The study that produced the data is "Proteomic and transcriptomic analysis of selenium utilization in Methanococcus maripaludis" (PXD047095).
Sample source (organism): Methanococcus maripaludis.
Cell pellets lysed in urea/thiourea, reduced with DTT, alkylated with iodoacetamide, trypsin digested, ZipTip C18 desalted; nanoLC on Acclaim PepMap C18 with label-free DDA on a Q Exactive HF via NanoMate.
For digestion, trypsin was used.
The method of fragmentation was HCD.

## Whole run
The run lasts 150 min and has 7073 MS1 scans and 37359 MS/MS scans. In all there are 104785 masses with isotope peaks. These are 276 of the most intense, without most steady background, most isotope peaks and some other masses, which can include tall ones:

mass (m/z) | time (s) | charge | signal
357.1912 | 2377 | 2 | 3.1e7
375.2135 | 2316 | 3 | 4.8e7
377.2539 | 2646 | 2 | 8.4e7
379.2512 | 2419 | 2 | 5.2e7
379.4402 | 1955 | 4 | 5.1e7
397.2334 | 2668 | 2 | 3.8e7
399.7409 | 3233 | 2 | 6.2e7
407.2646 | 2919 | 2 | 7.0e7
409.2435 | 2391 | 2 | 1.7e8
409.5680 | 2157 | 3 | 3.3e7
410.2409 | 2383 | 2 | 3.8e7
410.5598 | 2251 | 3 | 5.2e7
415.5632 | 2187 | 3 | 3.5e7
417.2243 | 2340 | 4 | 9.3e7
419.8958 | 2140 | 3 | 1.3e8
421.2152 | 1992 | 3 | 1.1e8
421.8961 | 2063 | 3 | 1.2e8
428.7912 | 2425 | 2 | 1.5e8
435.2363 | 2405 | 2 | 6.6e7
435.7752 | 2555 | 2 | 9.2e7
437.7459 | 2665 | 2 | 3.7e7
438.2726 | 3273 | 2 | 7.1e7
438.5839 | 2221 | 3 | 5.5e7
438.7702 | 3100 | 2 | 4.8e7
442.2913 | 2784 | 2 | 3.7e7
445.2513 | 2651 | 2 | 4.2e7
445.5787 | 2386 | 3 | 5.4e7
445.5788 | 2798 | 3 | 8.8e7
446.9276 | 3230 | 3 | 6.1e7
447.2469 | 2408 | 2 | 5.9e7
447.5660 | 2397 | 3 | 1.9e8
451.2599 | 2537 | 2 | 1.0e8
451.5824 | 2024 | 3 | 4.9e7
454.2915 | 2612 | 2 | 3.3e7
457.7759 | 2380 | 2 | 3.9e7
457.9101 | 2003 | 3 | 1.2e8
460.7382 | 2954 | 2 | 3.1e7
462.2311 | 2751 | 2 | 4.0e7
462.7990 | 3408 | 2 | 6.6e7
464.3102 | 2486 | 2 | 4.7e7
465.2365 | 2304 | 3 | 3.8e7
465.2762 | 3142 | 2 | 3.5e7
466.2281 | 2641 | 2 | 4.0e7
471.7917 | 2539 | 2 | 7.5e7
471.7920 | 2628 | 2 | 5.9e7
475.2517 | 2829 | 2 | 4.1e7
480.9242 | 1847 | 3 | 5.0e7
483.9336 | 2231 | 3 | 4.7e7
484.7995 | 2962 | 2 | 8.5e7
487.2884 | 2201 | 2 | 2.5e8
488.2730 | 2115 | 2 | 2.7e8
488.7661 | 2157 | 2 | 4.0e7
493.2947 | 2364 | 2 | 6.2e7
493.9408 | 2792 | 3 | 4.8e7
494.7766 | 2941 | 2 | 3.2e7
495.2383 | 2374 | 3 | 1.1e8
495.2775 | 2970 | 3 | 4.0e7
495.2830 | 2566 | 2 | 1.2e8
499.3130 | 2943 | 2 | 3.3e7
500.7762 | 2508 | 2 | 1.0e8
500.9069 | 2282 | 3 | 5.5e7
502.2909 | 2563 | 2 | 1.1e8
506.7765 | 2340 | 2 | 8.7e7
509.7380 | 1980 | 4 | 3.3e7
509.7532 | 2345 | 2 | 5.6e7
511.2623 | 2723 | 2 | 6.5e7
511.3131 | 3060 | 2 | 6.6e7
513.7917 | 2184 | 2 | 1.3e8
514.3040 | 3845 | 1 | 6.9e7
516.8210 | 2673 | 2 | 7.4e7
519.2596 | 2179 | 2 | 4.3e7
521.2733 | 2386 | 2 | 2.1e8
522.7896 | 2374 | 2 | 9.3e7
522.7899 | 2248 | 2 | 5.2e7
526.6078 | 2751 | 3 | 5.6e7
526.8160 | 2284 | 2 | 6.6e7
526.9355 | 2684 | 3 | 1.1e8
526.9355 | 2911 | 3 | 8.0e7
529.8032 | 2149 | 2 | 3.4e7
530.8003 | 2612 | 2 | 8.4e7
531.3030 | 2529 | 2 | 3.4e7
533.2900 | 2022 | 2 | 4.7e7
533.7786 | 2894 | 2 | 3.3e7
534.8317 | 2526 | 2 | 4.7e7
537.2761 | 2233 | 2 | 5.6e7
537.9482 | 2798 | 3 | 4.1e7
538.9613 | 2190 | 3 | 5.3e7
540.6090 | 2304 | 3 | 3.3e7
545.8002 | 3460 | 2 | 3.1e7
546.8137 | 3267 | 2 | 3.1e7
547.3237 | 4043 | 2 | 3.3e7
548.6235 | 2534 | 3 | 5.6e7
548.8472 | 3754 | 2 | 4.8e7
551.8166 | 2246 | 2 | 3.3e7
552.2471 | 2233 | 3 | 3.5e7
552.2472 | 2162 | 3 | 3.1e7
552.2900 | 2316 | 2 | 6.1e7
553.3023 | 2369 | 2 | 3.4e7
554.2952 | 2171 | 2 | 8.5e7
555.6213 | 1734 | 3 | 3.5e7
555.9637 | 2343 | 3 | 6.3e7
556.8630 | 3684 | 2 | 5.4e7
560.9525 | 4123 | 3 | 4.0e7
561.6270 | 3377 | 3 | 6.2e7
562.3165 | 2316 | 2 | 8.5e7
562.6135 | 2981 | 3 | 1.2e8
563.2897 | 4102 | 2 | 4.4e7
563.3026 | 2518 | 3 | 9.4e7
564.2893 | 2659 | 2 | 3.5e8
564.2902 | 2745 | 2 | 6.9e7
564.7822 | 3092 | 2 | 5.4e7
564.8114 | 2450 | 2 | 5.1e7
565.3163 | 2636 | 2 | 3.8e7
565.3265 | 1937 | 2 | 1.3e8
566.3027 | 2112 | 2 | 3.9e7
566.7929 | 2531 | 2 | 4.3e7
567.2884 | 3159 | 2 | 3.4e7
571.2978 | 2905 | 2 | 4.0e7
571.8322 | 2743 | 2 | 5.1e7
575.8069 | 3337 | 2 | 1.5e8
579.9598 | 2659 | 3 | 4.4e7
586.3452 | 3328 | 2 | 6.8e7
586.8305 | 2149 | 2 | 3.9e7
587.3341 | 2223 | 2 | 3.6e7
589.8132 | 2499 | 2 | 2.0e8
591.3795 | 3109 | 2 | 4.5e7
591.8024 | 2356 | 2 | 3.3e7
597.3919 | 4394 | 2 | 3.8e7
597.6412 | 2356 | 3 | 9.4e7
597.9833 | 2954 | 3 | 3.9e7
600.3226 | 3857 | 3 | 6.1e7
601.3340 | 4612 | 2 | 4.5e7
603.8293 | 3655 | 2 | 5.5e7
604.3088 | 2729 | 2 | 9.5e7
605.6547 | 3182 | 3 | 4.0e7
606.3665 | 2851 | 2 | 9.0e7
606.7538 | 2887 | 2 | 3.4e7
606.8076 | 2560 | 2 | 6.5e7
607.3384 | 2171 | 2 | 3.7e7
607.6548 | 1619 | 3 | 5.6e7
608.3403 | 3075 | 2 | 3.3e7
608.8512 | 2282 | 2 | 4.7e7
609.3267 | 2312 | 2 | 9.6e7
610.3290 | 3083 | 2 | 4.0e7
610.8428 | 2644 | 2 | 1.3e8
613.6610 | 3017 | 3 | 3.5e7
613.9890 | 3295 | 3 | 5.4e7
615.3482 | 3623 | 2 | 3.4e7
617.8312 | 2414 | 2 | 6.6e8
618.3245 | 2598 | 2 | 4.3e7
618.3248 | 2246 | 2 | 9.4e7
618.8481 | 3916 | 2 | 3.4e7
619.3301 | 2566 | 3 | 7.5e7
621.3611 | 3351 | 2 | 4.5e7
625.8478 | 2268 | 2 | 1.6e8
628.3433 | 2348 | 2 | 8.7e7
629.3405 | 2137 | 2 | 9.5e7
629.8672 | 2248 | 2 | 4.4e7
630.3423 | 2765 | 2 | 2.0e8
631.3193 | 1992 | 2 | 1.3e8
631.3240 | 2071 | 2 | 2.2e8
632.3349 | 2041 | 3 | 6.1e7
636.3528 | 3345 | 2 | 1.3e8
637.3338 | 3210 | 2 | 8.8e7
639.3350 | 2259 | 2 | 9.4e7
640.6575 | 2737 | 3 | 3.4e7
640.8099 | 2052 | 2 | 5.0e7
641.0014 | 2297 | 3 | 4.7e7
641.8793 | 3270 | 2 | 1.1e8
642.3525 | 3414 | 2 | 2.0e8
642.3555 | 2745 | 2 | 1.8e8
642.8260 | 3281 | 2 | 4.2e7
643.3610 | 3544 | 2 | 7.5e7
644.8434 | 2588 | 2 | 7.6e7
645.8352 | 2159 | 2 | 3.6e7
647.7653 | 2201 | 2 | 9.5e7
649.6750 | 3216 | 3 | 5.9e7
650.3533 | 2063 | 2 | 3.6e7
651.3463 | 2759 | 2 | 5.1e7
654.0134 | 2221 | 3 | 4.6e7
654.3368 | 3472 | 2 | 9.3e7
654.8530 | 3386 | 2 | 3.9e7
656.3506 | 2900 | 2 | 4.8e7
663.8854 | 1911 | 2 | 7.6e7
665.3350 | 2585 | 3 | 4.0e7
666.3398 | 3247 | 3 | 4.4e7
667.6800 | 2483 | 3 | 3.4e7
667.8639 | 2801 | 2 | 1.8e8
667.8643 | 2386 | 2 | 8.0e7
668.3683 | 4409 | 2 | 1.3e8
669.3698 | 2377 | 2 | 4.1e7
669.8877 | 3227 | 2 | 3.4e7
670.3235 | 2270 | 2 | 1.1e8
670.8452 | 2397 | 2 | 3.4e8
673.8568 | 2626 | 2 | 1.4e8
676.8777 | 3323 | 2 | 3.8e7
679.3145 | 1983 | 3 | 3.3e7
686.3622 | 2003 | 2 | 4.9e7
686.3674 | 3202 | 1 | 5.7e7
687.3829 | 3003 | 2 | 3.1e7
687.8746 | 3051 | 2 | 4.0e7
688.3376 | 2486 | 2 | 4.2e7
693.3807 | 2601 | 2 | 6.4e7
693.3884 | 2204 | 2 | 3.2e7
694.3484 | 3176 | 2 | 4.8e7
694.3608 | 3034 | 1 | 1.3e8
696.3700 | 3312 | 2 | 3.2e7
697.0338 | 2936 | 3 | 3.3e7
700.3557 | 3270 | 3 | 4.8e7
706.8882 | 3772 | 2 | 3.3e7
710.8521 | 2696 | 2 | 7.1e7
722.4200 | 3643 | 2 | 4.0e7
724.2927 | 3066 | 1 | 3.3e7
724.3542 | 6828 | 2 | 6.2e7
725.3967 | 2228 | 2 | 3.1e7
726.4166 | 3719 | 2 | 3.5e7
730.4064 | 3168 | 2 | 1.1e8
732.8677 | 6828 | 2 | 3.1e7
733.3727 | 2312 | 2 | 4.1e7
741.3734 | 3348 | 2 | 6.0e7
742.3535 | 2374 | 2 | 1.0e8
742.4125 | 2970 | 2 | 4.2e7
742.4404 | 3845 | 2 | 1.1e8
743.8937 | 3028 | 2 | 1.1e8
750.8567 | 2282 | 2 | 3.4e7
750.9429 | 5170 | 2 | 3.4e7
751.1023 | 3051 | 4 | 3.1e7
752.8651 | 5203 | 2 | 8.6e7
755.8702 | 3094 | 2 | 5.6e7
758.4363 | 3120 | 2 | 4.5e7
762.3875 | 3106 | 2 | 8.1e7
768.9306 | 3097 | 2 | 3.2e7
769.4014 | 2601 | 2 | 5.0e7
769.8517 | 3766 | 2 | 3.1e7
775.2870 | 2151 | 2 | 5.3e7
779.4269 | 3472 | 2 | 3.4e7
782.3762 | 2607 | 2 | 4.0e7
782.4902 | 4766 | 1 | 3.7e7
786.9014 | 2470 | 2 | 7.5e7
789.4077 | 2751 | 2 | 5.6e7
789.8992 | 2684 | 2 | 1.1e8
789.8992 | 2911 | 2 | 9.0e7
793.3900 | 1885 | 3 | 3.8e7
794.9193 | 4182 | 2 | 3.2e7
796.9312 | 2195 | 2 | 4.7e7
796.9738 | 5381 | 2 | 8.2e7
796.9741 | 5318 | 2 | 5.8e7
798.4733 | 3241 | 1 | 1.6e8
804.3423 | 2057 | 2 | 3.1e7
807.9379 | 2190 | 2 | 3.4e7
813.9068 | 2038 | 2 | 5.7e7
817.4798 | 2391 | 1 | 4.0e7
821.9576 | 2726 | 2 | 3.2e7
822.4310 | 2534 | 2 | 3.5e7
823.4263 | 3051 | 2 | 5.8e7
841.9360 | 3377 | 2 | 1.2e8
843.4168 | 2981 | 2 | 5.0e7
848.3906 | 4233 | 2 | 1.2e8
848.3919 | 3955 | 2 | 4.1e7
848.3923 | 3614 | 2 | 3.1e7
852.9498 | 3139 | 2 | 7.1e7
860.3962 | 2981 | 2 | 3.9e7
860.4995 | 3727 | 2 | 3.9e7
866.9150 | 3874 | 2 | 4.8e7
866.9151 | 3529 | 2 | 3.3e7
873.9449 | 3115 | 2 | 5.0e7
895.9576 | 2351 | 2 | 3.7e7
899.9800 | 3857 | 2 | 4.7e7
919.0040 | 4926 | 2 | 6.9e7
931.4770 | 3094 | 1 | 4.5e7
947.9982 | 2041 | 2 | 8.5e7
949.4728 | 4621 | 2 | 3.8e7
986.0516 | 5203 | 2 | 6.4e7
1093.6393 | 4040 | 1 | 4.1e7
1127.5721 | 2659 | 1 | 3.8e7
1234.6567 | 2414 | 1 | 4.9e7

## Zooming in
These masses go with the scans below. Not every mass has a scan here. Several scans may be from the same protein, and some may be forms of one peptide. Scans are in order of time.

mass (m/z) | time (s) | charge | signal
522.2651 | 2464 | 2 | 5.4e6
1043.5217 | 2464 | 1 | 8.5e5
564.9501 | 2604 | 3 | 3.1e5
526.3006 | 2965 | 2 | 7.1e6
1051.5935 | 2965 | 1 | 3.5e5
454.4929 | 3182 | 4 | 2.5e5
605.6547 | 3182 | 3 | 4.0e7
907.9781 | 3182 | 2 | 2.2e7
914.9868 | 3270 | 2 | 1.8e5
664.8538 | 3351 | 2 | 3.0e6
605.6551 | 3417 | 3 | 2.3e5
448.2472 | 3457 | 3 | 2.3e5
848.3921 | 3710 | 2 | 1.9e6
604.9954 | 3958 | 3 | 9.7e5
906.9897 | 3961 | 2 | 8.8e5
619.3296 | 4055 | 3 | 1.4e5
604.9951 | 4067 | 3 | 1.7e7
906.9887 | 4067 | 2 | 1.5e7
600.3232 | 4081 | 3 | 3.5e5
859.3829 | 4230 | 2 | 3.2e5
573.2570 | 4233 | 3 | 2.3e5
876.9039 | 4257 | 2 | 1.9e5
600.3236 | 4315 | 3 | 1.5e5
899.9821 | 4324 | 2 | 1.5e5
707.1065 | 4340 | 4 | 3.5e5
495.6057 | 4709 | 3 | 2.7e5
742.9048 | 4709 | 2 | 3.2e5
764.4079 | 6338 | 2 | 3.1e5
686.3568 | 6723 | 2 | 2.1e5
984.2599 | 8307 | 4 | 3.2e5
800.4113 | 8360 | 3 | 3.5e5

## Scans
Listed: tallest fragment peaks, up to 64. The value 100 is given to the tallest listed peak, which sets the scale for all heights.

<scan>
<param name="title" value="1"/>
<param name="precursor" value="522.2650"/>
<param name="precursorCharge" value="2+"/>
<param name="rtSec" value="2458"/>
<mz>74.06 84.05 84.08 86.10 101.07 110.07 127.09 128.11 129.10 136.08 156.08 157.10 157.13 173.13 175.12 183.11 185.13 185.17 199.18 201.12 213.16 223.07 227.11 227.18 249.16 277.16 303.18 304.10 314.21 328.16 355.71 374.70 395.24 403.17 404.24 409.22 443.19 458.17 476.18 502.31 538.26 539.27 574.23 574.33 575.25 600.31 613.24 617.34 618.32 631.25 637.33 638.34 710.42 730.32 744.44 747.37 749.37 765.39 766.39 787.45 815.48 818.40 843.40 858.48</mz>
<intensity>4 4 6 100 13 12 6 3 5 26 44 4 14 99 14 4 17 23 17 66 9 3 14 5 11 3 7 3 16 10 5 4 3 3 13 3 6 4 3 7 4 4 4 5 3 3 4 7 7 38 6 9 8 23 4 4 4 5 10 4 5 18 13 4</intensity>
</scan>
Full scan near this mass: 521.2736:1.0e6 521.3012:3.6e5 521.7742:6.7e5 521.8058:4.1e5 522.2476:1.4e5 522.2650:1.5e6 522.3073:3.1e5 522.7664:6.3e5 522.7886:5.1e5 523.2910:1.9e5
Interpretation: TVIVGMDTAH
Confidence: confident, 99%
Interpreted peaks:
ion	m/z
a1	74.06
Imm-L/I	86.10
Imm-H	110.07
int. VG-CO	129.10
y1	156.08
int. VG	157.10
a2	173.13
b2-H2O	183.11
int. VI-CO	185.17
b2	201.12
int. VI	213.16
y2	227.11
int. GMD	304.10
b3	314.21
y3	328.16
int. VGMD	403.17
y4	443.19
y5	574.23
y6-H2O	613.24
y6	631.25
y7	730.32
y8	843.40

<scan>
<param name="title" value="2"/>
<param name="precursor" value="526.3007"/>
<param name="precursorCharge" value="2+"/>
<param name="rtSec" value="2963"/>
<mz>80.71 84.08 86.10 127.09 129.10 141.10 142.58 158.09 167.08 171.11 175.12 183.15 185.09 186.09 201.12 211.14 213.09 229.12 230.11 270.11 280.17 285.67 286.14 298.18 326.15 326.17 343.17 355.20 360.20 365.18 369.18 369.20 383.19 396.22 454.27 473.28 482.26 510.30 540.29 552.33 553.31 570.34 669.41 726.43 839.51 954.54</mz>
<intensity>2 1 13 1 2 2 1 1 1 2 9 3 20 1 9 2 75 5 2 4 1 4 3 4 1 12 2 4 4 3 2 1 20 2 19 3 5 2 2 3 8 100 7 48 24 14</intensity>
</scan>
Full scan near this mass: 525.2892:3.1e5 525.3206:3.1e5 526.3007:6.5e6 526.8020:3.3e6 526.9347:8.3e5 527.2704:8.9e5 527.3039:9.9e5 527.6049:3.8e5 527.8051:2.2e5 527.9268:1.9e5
Interpretation: PDIGVPLGQR
Confidence: confident, 99%
Interpreted peaks:
ion	m/z
Imm-L/I	86.10
y1-NH3	158.09
int. IG	171.11
y1	175.12
int. PL-CO	183.15
a2	185.09
int. GQ	186.09
int. DI-CO	201.12
int. PL	211.14
b2	213.09
int. DI	229.12
y5^2+	285.67
int. DIG	286.14
a3	298.18
b3	326.17
y3-NH3	343.17
a4	355.20
y3	360.20
b4-H2O	365.18
b4	383.19
int. PLGQ	396.22
a5	454.27
y4	473.28
b5	482.26
y5-NH3	553.31
y5	570.34
y6	669.41
y7	726.43
y8	839.51
y9	954.54

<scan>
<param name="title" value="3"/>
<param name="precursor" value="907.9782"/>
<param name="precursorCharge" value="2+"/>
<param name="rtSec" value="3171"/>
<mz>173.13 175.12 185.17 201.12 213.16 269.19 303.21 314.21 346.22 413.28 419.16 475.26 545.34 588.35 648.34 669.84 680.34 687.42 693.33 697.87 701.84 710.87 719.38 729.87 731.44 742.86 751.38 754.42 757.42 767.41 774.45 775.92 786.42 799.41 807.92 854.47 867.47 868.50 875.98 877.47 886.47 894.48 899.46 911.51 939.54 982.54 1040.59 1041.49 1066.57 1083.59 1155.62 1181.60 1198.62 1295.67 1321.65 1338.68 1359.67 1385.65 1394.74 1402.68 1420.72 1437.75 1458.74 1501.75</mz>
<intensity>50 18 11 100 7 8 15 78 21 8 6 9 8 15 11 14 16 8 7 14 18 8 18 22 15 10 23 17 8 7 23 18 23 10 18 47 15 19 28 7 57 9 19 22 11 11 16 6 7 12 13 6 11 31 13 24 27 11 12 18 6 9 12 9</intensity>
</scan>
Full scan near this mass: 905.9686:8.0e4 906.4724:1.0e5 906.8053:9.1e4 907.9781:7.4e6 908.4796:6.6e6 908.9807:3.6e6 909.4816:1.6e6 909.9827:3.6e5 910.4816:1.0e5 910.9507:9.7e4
Against scan 1, the neutral mass is about 771.43 Da heavier. The peaks in common include that scan's b2 and b3. Shifted by that mass: that scan's y6 to 1402.68 (y12 here), y7 to 1501.75 (y13 here).
Interpretation: TVIVGM(+15.99)DTAHSVLEK(+43.01)R
Confidence: probable, 90%
Interpreted peaks:
ion	m/z
a2	173.13
y1	175.12
int. VI-CO	185.17
b2	201.12
int. VI	213.16
b3	314.21
y2	346.22
b4	413.28
int. VGM(+15.99)D	419.16
y3	475.26
y4	588.35
y12-CH4SO^2+	669.84
y5	687.42
y12-NH3^2+	693.33
y12^2+	701.84
y13-CH4SO^2+	719.38
y13-NH3^2+	742.86
y13^2+	751.38
y6-NH3	757.42
y6	774.45
y14-CH4SO^2+	775.92
y14-NH3^2+	799.41
y14^2+	807.92
precursor-CH4SO^2+	875.98
y7-NH3	894.48
precursor-NH3^2+	899.46
y7	911.51
y8	982.54
y9-NH3	1066.57
y9	1083.59
y10-NH3	1181.60
y10	1198.62
y12-CH4SO	1338.68
y12-NH3	1385.65
y12	1402.68
y13-CH4SO	1437.75
y13	1501.75

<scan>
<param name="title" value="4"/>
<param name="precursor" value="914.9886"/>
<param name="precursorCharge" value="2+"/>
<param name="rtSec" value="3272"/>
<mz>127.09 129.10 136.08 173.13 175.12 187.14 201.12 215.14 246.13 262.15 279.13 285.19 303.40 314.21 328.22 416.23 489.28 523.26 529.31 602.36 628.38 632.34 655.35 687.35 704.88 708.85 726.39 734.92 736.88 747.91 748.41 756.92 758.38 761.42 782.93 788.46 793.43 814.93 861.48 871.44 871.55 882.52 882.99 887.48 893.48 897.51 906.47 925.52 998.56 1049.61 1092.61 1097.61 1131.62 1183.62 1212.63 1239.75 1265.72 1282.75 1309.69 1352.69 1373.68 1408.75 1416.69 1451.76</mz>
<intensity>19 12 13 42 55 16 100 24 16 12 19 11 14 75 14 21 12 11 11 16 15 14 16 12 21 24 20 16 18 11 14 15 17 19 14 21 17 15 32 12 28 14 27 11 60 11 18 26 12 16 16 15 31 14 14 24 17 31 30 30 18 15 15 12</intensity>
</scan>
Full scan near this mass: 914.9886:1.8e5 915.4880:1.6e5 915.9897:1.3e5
Interpretation: TVIVGM(+15.99)DTAHSVLE(+57.02)KR
Confidence: possible, 40%
Not ruled out: TVIVGM(+15.99)DTAHSVLEK(+57.02)R - unlikely, 35%
Localization is not certain.
Interpreted peaks (best match):
ion	m/z
a2	173.13
y1	175.12
b2	201.12
b3	314.21
y3	489.28
y4	602.36
y12^2+	708.85
y13-CH4SO^2+	726.39
y13^2+	758.38
y14-CH4SO^2+	782.93
y6	788.46
y14^2+	814.93
precursor-CH4SO^2+	882.99
precursor-NH3^2+	906.47
y7	925.52
y9	1097.61
y10	1212.63
y12-CH4SO	1352.69
y12	1416.69
y13-CH4SO	1451.76

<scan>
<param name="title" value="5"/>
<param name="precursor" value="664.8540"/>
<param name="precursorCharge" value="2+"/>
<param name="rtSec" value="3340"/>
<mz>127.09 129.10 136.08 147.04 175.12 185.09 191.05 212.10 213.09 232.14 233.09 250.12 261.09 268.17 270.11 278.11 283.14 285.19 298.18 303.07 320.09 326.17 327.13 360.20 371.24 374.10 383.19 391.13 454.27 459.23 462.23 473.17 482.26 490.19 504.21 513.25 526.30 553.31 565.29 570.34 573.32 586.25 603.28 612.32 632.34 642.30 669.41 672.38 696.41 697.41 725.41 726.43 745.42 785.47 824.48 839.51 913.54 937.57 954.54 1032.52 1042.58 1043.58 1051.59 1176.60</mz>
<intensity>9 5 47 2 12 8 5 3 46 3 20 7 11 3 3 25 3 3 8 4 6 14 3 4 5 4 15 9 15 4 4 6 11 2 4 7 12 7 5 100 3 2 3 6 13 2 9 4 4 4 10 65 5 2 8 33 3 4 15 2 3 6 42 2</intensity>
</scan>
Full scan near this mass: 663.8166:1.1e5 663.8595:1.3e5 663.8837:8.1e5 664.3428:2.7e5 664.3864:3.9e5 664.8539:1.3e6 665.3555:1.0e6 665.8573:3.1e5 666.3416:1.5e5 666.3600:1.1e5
Relative to scan 2, this peptide measures about 277.11 Da heavier. The peaks in common include scan 2's y1, y3, y5, y6, y7, y8 and y9. Shifted by that mass: scan 2's b2 to 490.19 (b4 here), b3 to 603.28 (b5 here).
Interpretation: YNPDIGVPLGQR
Confidence: confident, 99%
Interpreted peaks:
ion	m/z
Imm-Y	136.08
y1	175.12
int. PD-CO	185.09
int. NP	212.10
int. PD	213.09
a2	250.12
b2-NH3	261.09
int. PLG	268.17
b2	278.11
int. PDI	326.17
int. NPD	327.13
y3	360.20
int. PDIG	383.19
b4-NH3	473.17
int. PDIGV	482.26
b4	490.19
y10^2+	526.30
y5-NH3	553.31
y5	570.34
b5-NH3	586.25
b5	603.28
y6	669.41
y7	726.43
y8	839.51
y9	954.54
y10	1051.59

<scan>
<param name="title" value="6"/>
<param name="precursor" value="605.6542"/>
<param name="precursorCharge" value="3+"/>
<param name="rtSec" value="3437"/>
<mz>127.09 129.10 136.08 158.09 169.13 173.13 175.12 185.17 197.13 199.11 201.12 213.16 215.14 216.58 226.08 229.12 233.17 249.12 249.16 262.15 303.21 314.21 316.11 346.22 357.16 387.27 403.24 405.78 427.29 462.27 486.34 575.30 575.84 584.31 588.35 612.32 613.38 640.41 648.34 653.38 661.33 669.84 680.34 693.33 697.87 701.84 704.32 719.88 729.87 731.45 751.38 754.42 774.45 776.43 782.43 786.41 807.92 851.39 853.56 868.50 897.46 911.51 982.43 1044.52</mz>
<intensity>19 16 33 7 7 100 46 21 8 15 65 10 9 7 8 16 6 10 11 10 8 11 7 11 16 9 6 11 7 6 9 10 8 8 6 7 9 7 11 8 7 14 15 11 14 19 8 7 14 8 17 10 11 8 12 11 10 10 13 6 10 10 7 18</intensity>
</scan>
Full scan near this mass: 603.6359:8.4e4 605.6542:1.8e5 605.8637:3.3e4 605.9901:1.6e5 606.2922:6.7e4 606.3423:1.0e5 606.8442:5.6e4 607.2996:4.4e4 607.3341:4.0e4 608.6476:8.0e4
Same neutral mass as scan 3, at another charge, but 4 min later. The peaks in common include that scan's y1, y2, y4, y6, y7, y12^2+, y13^2+ and y14^2+.
Interpretation: TVIVGM(+15.99)DTAHSVLEK(+43.01)R
Confidence: likely, 80%
Interpreted peaks:
ion	m/z
y1-NH3	158.09
a2	173.13
y1	175.12
b2	201.12
b3	314.21
y2	346.22
y4	588.35
y12-CH4SO^2+	669.84
y12-NH3^2+	693.33
y12^2+	701.84
y13^2+	751.38
y6	774.45
y14^2+	807.92
y7	911.51

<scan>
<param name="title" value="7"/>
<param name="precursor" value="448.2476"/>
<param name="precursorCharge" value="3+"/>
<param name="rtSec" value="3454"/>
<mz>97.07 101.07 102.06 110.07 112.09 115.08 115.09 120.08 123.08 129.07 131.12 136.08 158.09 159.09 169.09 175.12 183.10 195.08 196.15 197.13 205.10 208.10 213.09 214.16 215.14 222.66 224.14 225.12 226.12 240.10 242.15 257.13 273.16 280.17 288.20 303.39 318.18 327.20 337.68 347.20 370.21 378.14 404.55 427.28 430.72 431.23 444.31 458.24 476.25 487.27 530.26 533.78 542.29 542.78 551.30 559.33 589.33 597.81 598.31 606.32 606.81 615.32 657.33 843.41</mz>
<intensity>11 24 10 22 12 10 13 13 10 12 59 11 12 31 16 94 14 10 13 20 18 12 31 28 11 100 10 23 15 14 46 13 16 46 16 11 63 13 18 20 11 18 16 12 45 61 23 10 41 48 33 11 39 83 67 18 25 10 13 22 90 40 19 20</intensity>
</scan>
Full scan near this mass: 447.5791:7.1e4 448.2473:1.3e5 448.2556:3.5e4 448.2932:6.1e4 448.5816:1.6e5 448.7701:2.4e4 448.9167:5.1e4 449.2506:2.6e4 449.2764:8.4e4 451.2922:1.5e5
Interpretation: IQQLWDDIRR
Confidence: confident, 99%
Interpreted peaks:
ion	m/z
Imm-Q	101.07
Imm-R-NH3	112.09
y1-NH3	158.09
Imm-W	159.09
y1	175.12
a2	214.16
y3^2+	222.66
b2-H2O	224.14
b2-NH3	225.12
b2	242.15
int. QQ	257.13
y4^2+	280.17
y5^2+	337.68
b3	370.21
y3-NH3	427.28
y6^2+	430.72
y3	444.31
y7^2+	487.27
y8-H2O^2+	542.29
y8-NH3^2+	542.78
y8^2+	551.30
y4	559.33
y9-H2O^2+	606.32
y9-NH3^2+	606.81
y9^2+	615.32
y5-NH3	657.33
y6-NH3	843.41

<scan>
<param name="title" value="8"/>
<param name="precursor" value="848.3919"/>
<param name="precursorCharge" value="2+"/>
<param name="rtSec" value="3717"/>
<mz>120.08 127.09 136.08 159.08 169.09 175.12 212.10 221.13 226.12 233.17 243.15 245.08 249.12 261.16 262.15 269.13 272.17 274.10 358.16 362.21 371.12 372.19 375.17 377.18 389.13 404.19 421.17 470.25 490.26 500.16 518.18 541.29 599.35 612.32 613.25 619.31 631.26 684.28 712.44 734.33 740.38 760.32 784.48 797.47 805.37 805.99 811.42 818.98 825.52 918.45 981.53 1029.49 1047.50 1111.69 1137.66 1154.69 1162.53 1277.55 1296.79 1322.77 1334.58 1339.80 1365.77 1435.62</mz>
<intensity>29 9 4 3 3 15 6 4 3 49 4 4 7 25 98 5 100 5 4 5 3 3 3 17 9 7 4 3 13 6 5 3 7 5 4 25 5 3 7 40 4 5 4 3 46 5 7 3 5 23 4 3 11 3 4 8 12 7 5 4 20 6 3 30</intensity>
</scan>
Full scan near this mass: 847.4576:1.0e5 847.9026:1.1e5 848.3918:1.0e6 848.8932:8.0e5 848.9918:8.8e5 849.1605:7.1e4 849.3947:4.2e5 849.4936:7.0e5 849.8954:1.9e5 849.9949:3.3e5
Interpretation: IFTGDDELADELDSR
Confidence: confident, 99%
Interpreted peaks:
ion	m/z
Imm-F	120.08
int. TG	159.08
y1	175.12
int. FT-CO	221.13
a2	233.17
int. DE	245.08
int. FT	249.12
b2	261.16
y2	262.15
int. TGD	274.10
int. DEL	358.16
b3	362.21
y3	377.18
int. TGDD	389.13
int. FTGD	421.17
y4	490.26
y5	619.31
y6	734.33
b7-H2O	760.32
y7	805.37
y8	918.45
y9-H2O	1029.49
y9	1047.50
y10	1162.53
y11	1277.55
y12	1334.58
y13	1435.62

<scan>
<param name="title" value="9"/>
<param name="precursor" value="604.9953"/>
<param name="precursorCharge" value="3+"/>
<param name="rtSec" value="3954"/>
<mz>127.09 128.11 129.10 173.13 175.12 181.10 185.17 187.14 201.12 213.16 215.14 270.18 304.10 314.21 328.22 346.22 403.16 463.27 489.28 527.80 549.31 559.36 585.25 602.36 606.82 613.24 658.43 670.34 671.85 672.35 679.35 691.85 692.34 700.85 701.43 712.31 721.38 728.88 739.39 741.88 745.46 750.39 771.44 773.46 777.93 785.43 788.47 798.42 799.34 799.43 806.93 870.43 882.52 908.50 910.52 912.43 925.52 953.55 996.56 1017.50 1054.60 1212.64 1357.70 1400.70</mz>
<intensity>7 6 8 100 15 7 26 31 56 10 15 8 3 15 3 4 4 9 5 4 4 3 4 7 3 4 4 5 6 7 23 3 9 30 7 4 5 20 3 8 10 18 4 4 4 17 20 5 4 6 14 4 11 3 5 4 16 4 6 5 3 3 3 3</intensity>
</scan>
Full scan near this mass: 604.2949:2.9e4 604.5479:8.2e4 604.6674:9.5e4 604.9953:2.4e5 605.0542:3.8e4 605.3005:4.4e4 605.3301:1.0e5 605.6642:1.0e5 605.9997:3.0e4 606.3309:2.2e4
Interpretation: TVIVGMDTAHSVLE(+57.02)KR
Confidence: possible, 40%
Not ruled out: TVIVGMDTAHSVLEK(+57.02)R - unlikely, 35%
Localization is not certain.
Interpreted peaks (best match):
ion	m/z
a2	173.13
y1	175.12
int. VI-CO	185.17
b2	201.12
int. VI	213.16
int. IVG	270.18
int. GMD	304.10
b3	314.21
int. VGMD	403.16
y7^2+	463.27
y3	489.28
y9^2+	549.31
y4	602.36
y10^2+	606.82
y11^2+	672.35
y12-H2O^2+	691.85
y12-NH3^2+	692.34
y12^2+	700.85
y5	701.43
y13-NH3^2+	741.88
y13^2+	750.39
y6-NH3	771.44
y6	788.47
y14-NH3^2+	798.42
y14^2+	806.93
y7-NH3	908.50
y7	925.52
y8	996.56
y10	1212.64
y12	1400.70

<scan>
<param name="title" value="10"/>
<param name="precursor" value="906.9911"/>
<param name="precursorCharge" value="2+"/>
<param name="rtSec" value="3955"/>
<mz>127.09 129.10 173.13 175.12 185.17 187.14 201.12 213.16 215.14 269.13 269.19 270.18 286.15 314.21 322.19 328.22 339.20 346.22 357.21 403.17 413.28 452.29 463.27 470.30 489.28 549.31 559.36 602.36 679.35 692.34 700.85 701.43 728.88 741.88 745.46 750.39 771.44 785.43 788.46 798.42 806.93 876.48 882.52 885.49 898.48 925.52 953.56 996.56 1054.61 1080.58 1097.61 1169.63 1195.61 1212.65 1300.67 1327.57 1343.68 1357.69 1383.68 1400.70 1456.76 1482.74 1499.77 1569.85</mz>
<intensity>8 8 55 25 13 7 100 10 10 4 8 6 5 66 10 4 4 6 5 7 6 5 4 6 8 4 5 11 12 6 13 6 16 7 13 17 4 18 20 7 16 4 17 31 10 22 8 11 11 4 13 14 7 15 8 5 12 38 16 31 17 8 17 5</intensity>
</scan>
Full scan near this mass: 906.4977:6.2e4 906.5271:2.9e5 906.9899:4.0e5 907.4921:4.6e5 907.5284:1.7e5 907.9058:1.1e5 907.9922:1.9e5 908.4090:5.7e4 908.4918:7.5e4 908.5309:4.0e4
Interpretation: TVIVGMDTAHSVLE(+57.02)KR
Confidence: possible, 40%
Not ruled out: TVIVGMDTAHSVLEK(+57.02)R - unlikely, 35%
Localization is not certain.
Interpreted peaks (best match):
ion	m/z
a2	173.13
y1	175.12
int. VI-CO	185.17
b2	201.12
int. VI	213.16
int. IVG	270.18
b3	314.21
int. VGMD	403.17
b4	413.28
b5-H2O	452.29
b5	470.30
y3	489.28
y9^2+	549.31
y4	602.36
y12-NH3^2+	692.34
y12^2+	700.85
y5	701.43
y13-NH3^2+	741.88
y13^2+	750.39
y6-NH3	771.44
y6	788.46
y14-NH3^2+	798.42
y14^2+	806.93
precursor-NH3^2+	898.48
y7	925.52
y8	996.56
y9-NH3	1080.58
y9	1097.61
y10-NH3	1195.61
y10	1212.65
y11	1343.68
y12-NH3	1383.68
y12	1400.70
y13-NH3	1482.74
y13	1499.77

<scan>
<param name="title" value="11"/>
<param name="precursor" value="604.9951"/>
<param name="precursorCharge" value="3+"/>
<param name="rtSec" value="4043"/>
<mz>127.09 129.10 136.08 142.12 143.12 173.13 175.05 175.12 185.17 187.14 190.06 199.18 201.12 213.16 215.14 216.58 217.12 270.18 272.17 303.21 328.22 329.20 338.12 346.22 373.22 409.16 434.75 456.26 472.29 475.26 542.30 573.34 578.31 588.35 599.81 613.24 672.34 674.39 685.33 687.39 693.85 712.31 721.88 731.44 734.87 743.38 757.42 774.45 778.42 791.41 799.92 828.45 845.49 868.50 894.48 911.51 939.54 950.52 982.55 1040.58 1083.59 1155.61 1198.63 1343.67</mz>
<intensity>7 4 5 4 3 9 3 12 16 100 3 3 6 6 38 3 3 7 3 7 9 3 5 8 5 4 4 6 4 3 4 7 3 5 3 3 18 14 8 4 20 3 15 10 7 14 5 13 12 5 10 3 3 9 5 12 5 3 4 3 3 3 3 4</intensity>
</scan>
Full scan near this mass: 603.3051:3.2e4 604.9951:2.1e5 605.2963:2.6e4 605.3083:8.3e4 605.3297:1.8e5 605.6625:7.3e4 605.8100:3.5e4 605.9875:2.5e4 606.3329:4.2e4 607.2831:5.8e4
Interpretation: (+57.02)-TVIVGMDTAHSVLEKR
Confidence: likely, 75%
Interpreted peaks:
ion	m/z
y1	175.12
y2	303.21
y7^2+	434.75
y10^2+	578.31
y12^2+	672.34
y13^2+	721.88
y6	731.44
y14^2+	778.42
y7	868.50
y8	939.54
y9	1040.58
y10	1155.61
y12	1343.67

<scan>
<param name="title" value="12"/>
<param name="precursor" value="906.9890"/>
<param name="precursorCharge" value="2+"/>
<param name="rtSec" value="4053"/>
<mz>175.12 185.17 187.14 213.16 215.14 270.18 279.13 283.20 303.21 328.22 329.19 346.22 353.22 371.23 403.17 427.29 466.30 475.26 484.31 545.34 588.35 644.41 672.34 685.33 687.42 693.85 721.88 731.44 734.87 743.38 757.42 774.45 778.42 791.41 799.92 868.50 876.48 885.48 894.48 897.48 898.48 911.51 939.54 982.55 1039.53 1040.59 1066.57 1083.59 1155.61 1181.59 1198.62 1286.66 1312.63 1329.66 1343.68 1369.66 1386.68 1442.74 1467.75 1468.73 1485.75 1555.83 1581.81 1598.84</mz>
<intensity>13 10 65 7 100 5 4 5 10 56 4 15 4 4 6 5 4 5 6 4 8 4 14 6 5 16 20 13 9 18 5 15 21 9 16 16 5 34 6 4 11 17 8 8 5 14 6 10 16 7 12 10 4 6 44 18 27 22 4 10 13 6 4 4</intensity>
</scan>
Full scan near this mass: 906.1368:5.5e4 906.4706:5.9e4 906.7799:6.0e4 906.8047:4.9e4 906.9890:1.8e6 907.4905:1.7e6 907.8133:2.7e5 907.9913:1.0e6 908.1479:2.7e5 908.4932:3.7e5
Interpretation: (+57.02)-TVIVGMDTAHSVLEKR
Confidence: likely, 65%
Interpreted peaks:
ion	m/z
y1	175.12
int. IVG	270.18
y2	303.21
b3-H2O	353.22
b3	371.23
int. VGMD	403.17
y4	545.34
y5	644.41
y12^2+	672.34
y13^2+	721.88
y6	731.44
y14^2+	778.42
y7	868.50
precursor-NH3^2+	898.48
y8	939.54
y9	1040.59
y10	1155.61
y11	1286.66
y12	1343.68
y13	1442.74
y14	1555.83

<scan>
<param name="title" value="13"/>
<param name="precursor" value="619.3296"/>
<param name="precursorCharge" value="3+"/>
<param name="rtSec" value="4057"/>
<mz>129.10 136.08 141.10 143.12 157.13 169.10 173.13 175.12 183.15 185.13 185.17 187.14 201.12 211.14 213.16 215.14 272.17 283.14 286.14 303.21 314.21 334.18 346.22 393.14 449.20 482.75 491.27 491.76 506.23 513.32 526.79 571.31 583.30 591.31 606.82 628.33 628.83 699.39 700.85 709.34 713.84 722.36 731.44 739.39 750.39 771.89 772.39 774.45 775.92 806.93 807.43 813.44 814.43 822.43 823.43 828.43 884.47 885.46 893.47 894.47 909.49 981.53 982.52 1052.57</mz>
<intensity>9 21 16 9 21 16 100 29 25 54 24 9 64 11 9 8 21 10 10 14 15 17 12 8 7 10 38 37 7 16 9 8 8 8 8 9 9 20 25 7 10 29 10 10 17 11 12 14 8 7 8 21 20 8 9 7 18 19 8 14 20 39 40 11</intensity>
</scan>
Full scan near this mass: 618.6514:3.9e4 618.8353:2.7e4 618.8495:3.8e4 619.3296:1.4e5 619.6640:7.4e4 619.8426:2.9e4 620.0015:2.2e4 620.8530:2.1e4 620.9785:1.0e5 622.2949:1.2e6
Interpretation: unknown

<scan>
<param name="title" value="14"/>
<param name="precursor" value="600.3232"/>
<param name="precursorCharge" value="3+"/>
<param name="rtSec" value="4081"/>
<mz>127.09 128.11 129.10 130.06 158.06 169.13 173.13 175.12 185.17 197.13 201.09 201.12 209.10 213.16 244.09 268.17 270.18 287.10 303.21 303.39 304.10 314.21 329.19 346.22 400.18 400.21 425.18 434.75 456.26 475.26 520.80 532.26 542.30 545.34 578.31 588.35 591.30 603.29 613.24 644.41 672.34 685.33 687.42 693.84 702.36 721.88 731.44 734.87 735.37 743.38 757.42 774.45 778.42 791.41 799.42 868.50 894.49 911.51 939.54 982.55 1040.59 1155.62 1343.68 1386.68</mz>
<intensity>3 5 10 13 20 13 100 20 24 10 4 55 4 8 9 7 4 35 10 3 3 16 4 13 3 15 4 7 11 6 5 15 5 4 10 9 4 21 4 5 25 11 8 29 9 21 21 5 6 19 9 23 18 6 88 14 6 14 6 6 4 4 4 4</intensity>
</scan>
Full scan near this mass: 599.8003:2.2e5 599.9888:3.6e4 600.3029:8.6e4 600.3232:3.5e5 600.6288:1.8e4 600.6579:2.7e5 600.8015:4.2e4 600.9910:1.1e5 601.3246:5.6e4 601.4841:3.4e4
Interpretation: none found

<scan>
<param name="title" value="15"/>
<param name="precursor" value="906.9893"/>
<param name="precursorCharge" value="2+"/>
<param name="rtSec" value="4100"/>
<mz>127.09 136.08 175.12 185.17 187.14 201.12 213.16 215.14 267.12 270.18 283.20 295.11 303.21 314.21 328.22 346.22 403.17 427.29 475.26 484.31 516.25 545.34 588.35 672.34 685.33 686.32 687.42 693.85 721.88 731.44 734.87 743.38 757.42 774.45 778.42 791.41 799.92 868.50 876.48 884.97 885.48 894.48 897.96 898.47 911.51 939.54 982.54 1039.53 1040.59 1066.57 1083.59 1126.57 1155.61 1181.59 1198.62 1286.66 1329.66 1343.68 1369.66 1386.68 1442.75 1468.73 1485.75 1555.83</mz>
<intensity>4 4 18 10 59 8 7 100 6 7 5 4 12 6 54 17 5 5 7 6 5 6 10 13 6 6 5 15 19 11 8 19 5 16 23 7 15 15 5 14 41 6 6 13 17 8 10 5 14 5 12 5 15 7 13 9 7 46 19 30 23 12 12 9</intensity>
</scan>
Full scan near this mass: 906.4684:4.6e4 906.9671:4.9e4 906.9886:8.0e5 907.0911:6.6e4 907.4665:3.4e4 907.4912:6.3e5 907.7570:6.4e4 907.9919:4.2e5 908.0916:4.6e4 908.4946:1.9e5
Interpretation: none found

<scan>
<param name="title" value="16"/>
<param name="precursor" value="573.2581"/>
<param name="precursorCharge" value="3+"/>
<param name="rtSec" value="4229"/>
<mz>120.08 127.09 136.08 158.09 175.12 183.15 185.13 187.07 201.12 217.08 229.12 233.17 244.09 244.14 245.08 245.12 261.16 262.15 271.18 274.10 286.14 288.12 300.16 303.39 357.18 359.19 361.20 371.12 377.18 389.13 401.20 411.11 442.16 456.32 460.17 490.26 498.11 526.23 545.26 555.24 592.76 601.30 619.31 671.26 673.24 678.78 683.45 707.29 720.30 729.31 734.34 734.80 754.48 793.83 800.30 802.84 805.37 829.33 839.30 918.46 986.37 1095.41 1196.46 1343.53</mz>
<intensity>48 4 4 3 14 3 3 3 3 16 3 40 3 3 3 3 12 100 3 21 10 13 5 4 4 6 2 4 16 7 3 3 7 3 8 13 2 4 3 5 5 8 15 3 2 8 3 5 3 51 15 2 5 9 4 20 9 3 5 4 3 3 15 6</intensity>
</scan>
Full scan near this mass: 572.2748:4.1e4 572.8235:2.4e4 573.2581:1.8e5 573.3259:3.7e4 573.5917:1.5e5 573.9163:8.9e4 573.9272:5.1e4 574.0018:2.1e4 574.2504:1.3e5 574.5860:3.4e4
Against scan 8, this peptide measures about 21.98 Da heavier. The peaks in common include scan 8's y1, y2, y3, y4, y5, y6, y7 and y8.
Interpretation: IFTGDDELADELDSR and a sodium ion in place of a proton (+21.982 Da), position not fixed by the fragments
Confidence: probable, 90%
Interpreted peaks:
ion	m/z
Imm-F	120.08
y1-NH3	158.09
y1	175.12
int. LA	185.13
int. AD	187.07
int. LD-CO	201.12
int. DE-CO	217.08
int. LD	229.12
a2	233.17
y2-H2O	244.14
int. DE	245.08
y2-NH3	245.12
b2	261.16
y2	262.15
int. TGD	274.10
int. LAD	300.16
y3	377.18
int. TGDD(+21.98)	411.11
y4	490.26
y10^2+	592.76
y5-H2O	601.30
y5	619.31
y12^2+	678.78
y13-H2O^2+	720.30
y13^2+	729.31
y6	734.34
y14-H2O^2+	793.83
y14^2+	802.84
y7	805.37
y8	918.46

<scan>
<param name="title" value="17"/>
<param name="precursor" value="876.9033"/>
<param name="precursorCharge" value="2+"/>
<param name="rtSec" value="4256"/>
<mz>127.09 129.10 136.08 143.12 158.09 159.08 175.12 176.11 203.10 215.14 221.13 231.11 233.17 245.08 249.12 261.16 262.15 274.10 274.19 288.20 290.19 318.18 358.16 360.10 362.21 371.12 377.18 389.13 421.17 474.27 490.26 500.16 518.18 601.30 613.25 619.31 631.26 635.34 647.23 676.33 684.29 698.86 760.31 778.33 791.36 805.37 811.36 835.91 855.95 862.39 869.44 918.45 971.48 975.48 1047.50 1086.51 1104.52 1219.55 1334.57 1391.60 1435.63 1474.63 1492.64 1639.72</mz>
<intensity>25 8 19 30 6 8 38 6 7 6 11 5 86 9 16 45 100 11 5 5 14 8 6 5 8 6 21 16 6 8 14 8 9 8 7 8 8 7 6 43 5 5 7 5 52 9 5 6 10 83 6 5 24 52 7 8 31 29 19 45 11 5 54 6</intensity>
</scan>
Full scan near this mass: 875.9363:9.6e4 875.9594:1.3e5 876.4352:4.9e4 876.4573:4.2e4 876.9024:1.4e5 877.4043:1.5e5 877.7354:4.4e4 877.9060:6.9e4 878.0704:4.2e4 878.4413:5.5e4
Interpretation: IFTGDDELAD(+57.02)ELDSR
Confidence: possible, 40%
Not ruled out: IFTGDDELADE(+57.02)LDSR - unlikely, 35%
Localization is not certain.
Interpreted peaks (best match):
ion	m/z
y1-NH3	158.09
int. TG	159.08
y1	175.12
int. FT-CO	221.13
int. FT-H2O	231.11
a2	233.17
int. DE	245.08
int. FT	249.12
b2	261.16
y2	262.15
int. TGD	274.10
int. DEL	358.16
int. DDE	360.10
b3	362.21
y3	377.18
int. TGDD	389.13
int. FTGD	421.17
y4	490.26
y5-H2O	601.30
y5	619.31
b7-H2O	760.31
b7	778.33
y6	791.36
y14-H2O^2+	811.36
y7	862.39
y8	975.48
y9-H2O	1086.51
y9	1104.52
y10	1219.55
y11	1334.57
y12	1391.60
y13-H2O	1474.63
y13	1492.64
y14	1639.72

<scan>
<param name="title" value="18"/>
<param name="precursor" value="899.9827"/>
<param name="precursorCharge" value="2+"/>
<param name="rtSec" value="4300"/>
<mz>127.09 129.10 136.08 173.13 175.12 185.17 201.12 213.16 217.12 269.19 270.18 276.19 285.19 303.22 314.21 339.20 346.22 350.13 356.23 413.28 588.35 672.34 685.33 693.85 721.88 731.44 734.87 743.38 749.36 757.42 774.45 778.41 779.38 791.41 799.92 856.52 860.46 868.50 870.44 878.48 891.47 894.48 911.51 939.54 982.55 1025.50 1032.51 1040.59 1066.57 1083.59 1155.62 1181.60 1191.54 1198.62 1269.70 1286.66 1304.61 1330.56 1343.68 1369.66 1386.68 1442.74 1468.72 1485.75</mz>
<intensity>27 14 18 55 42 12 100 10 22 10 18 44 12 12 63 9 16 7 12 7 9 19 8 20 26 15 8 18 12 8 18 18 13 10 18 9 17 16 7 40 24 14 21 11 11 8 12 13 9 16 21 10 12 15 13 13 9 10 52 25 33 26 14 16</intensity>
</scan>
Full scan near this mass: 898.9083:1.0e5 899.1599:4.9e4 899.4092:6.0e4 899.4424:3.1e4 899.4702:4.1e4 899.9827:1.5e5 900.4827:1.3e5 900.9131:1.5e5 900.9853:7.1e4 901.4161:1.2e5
Relative to scan 3, the neutral mass is about 15.99 Da lighter. Recurring here: that scan's y1, y2, y4, y6, y7, y8, y9 and y10. Moved by the same mass, divided by the ion's charge: scan 3's y12 to 1386.68, y12^2+ to 693.85, y13 to 1485.75, y13^2+ to 743.38, y14^2+ to 799.92.
Interpretation: TVIVGMDTAHSVLEK(+43.01)R
Confidence: probable, 85%
Interpreted peaks:
ion	m/z
a2	173.13
y1	175.12
int. VI-CO	185.17
b2	201.12
int. VI	213.16
int. IVG	270.18
b3	314.21
y2	346.22
b4	413.28
y4	588.35
y12-NH3^2+	685.33
y12^2+	693.85
y13-NH3^2+	734.87
y13^2+	743.38
y6-NH3	757.42
y6	774.45
y14-NH3^2+	791.41
y14^2+	799.92
b9-H2O	870.44
precursor-NH3^2+	891.47
y7-NH3	894.48
y7	911.51
y8	982.55
b10	1025.50
y9-NH3	1066.57
y9	1083.59
y10-NH3	1181.60
y10	1198.62
y12-NH3	1369.66
y12	1386.68
y13-NH3	1468.72
y13	1485.75

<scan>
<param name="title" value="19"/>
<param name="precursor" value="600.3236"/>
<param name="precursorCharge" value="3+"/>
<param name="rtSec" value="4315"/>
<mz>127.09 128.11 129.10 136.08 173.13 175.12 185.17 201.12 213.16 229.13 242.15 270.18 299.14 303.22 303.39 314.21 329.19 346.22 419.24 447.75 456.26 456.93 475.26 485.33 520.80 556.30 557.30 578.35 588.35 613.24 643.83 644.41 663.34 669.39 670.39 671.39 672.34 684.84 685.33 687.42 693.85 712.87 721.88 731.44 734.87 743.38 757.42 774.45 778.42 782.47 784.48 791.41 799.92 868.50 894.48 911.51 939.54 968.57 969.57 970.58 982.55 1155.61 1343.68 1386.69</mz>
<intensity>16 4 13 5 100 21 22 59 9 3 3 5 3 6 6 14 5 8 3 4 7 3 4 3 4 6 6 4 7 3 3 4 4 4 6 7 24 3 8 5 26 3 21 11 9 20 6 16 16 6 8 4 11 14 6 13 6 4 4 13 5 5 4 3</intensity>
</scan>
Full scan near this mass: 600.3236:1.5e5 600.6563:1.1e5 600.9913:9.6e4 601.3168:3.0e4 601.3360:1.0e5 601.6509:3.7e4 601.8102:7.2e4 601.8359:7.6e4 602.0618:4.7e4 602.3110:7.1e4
The same neutral mass as scan 18, at another charge and at about the same time. Recurring here: that scan's y4, y6, y7, y8, y12, y12^2+, y13^2+ and y14^2+.
Interpretation: TVIVGMDTAHSVLEK(+43.01)R
Confidence: probable, 90%
Interpreted peaks:
ion	m/z
a2	173.13
y1	175.12
int. VI-CO	185.17
b2	201.12
int. VI	213.16
y3-H2O^2+	229.13
int. IVG	270.18
b3	314.21
y2-NH3	329.19
y2	346.22
y7-NH3^2+	447.75
y7^2+	456.26
y3	475.26
y4	588.35
y5-NH3	670.39
y12-H2O^2+	684.84
y12-NH3^2+	685.33
y5	687.42
y12^2+	693.85
y13-NH3^2+	734.87
y13^2+	743.38
y6-NH3	757.42
y6	774.45
y14-NH3^2+	791.41
y14^2+	799.92
y7-NH3	894.48
y7	911.51
y8	982.55
y12	1386.69

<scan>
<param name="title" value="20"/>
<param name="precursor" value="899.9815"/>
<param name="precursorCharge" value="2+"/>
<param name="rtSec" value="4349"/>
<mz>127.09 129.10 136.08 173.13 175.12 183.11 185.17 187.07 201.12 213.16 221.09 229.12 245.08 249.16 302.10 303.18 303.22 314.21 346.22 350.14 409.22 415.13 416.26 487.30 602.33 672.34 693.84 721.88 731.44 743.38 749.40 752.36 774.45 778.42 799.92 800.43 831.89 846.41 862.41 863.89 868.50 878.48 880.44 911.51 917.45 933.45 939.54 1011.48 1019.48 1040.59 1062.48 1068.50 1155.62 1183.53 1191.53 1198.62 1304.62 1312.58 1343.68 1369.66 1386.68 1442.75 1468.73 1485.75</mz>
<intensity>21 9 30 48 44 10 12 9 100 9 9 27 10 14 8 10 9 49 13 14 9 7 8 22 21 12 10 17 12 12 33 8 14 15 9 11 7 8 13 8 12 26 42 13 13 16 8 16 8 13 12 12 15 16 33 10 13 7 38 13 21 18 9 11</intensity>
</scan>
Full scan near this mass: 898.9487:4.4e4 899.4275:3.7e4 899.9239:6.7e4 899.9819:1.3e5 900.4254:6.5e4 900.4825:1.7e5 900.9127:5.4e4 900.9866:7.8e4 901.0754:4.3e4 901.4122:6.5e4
The same neutral mass and time as scan 19, whose b3, y2, y6, y7, y12, y12^2+, y13^2+ and y14^2+ recur. So this is probably the same peptide, though this scan can't settle it alone.
Interpretation: not identified

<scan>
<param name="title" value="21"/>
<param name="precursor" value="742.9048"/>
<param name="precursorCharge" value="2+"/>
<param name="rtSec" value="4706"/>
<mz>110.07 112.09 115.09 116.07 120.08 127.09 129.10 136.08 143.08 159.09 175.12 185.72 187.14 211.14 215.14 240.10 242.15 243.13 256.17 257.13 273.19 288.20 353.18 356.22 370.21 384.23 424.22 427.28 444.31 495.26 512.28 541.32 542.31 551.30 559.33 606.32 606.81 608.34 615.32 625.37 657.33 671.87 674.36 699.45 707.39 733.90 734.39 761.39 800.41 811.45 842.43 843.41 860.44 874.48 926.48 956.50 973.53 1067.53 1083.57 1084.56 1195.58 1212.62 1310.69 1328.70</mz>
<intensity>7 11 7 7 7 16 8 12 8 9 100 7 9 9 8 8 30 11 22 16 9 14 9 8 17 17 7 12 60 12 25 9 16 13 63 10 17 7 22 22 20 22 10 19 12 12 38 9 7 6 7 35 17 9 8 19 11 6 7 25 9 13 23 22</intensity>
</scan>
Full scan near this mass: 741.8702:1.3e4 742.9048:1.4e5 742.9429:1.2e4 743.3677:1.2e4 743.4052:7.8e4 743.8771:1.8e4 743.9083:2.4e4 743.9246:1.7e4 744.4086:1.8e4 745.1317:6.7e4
Compared with scan 7, this peptide measures about 142.07 Da heavier. Shared peaks include scan 7's y1, y3, y4, y8^2+ and y9^2+. Moved by the same mass: that scan's b2 to 384.23 (b4 here), b3 to 512.28 (b5 here).
Interpretation: AAIQQLWDDIRR
Confidence: confident, 99%
Interpreted peaks:
ion	m/z
Imm-R-NH3	112.09
a2	115.09
b2	143.08
Imm-W	159.09
y1	175.12
int. IQ	242.15
b3	256.17
int. QQ	257.13
int. IQQ	370.21
b4	384.23
y3-NH3	427.28
y3	444.31
b5-NH3	495.26
b5	512.28
y4-H2O	541.32
y4-NH3	542.31
y8^2+	551.30
y4	559.33
y9-H2O^2+	606.32
y9-NH3^2+	606.81
b6-NH3	608.34
y9^2+	615.32
b6	625.37
y5-NH3	657.33
y10^2+	671.87
y5	674.36
y11^2+	707.39
precursor-H2O^2+	733.90
precursor-NH3^2+	734.39
b7	811.45
y6-H2O	842.43
y6-NH3	843.41
y6	860.44
b8	926.48
y7-NH3	956.50
y7	973.53
y8-H2O	1083.57
y8-NH3	1084.56
y9-NH3	1212.62
b11	1310.69

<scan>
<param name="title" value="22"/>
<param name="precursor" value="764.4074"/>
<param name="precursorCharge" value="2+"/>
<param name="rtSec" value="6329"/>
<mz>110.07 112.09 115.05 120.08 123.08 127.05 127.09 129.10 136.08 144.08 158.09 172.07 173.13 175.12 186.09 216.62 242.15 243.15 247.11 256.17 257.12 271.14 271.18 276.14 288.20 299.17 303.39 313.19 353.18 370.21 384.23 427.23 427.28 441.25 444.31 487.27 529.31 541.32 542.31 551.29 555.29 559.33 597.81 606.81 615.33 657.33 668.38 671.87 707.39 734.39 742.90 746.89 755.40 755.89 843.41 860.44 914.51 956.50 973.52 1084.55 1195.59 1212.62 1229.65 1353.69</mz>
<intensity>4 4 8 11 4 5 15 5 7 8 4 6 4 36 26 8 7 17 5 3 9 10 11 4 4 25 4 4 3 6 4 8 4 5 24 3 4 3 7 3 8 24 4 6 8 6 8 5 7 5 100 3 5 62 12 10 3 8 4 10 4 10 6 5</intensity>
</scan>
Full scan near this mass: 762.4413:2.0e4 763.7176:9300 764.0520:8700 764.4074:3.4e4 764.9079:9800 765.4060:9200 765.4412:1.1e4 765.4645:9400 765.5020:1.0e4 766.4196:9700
Compared with scan 21, this peptide measures about 43.01 Da heavier. Shared peaks include scan 21's y3, y4, y6, y7, y8^2+, y9^2+, y10^2+ and y11^2+. Shifted by that mass: that scan's b2 to 186.09, b3 to 299.17, b4 to 427.23, b5 to 555.29, b6 to 668.38.
Interpretation: (+43.01)-AAIQQLWDDIRR
Confidence: probable, 90%
Interpreted peaks:
ion	m/z
Imm-R-NH3	112.09
b1	115.05
a2	158.09
y1	175.12
b2	186.09
int. IQ	242.15
int. QQ	257.12
a3	271.18
b3	299.17
int. AIQ	313.19
int. IQQ	370.21
b4	427.23
y3-NH3	427.28
int. AIQQ	441.25
y3	444.31
y7^2+	487.27
y4-H2O	541.32
y4-NH3	542.31
y8^2+	551.29
b5	555.29
y4	559.33
y9-NH3^2+	606.81
y9^2+	615.33
y5-NH3	657.33
b6	668.38
y10^2+	671.87
y11^2+	707.39
precursor-H2O^2+	755.40
precursor-NH3^2+	755.89
y6-NH3	843.41
y6	860.44
y7-NH3	956.50
y7	973.52
y8-NH3	1084.55
y9-NH3	1212.62
y9	1229.65
b11	1353.69

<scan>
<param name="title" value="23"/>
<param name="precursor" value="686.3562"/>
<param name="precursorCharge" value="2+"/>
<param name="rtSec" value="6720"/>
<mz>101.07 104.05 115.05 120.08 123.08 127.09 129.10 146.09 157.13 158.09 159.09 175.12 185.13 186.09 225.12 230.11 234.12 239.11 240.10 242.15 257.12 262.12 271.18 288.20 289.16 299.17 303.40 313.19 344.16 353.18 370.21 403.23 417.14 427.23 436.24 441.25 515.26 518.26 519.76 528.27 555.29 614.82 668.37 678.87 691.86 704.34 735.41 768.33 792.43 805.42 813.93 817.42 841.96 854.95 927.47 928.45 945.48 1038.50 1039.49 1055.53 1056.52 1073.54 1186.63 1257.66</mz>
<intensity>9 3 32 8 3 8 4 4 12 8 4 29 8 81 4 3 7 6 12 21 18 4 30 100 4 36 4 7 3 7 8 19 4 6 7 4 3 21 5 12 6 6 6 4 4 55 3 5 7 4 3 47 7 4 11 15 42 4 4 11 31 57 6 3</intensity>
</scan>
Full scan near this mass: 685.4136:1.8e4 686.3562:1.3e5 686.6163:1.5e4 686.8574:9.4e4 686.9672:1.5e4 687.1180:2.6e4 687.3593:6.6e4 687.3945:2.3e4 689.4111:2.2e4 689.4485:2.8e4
Relative to scan 22, this peptide measures about 156.10 Da lighter. The peaks in common include that scan's b1, b2, b3, b4, b5, b6 and y1. Shifted by that mass: that scan's y3 to 288.20 (y2 here), y4 to 403.23 (y3 here), y6 to 704.34 (y5 here), y7 to 817.42 (y6 here), y9 to 1073.54 (y8 here).
Interpretation: (+43.01)-AAIQQLWDDIR
Confidence: probable, 90%
Interpreted peaks:
ion	m/z
Imm-Q	101.07
b1	115.05
int. AI-CO	157.13
a2	158.09
Imm-W	159.09
y1	175.12
int. AI	185.13
b2	186.09
int. IQ	242.15
int. QQ	257.12
a3	271.18
y2	288.20
b3	299.17
int. AIQ	313.19
y5-NH3^2+	344.16
int. IQQ	370.21
y3	403.23
int. WDD	417.14
b4	427.23
int. AIQQ	441.25
y4	518.26
y8-H2O^2+	528.27
b5	555.29
b6	668.37
y5	704.34
y6	817.42
y7-H2O	927.47
y7-NH3	928.45
y7	945.48
y8-H2O	1055.53
y8-NH3	1056.52
y8	1073.54
y9	1186.63
y10	1257.66

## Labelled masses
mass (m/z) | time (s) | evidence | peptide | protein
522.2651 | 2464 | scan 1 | TVIVGMDTAH | mcrA
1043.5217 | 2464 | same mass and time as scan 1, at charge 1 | TVIVGMDTAH | mcrA
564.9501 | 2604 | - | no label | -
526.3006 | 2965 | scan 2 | PDIGVPLGQR | mcrA
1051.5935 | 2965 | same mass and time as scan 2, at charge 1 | PDIGVPLGQR | mcrA
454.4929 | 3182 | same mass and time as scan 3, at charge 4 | TVIVGM(+15.99)DTAHSVLEK(+43.01)R | mcrA
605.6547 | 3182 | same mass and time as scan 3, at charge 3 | TVIVGM(+15.99)DTAHSVLEK(+43.01)R | mcrA
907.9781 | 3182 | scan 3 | TVIVGM(+15.99)DTAHSVLEK(+43.01)R | mcrA
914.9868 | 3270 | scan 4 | TVIVGM(+15.99)DTAHSVLE(+57.02)KR (only a guess) | mcrA, if the peptide is right
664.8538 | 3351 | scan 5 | YNPDIGVPLGQR | mcrA
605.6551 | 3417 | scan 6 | TVIVGM(+15.99)DTAHSVLEK(+43.01)R (uncertain) | mcrA, if the peptide is right
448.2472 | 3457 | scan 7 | IQQLWDDIRR | mcrA
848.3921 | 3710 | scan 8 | IFTGDDELADELDSR | mcrA
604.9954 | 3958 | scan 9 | TVIVGMDTAHSVLE(+57.02)KR (only a guess) | mcrA, if the peptide is right
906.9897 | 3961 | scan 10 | TVIVGMDTAHSVLE(+57.02)KR (only a guess) | mcrA, if the peptide is right
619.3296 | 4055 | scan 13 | no label | -
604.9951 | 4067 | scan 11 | (+57.02)-TVIVGMDTAHSVLEKR (uncertain) | mcrA, if the peptide is right
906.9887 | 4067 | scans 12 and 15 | (+57.02)-TVIVGMDTAHSVLEKR (uncertain) | mcrA, if the peptide is right
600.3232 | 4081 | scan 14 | no label | -
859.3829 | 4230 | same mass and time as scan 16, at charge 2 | IFTGDDELADELDSR with a sodium ion in place of a proton (+21.982 Da) (unlocalised) | mcrA
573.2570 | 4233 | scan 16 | IFTGDDELADELDSR and a sodium ion in place of a proton (+21.982 Da), position not fixed by the fragments | mcrA
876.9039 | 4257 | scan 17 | IFTGDDELAD(+57.02)ELDSR (only a guess) | mcrA, if the peptide is right
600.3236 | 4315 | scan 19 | TVIVGMDTAHSVLEK(+43.01)R | mcrA
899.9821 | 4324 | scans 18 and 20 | TVIVGMDTAHSVLEK(+43.01)R | mcrA
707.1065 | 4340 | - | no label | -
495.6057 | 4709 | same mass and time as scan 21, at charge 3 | AAIQQLWDDIRR | mcrA
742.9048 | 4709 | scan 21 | AAIQQLWDDIRR | mcrA
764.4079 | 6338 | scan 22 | (+43.01)-AAIQQLWDDIRR | mcrA
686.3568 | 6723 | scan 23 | (+43.01)-AAIQQLWDDIR | mcrA
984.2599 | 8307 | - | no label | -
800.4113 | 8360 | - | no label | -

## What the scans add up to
- Scans 1, 2, 3, 5, 7, 8, 16, 18, 19, 21, 22 and 23: 8 peptides of Methyl-coenzyme M reductase subunit alpha (mcrA, A0A7J9PKB0). These scans cover residues 60-71, 96-123 and 169-183 of its 553 residues. Scans 4, 6, 9, 10, 11, 12 and 17 may belong here too.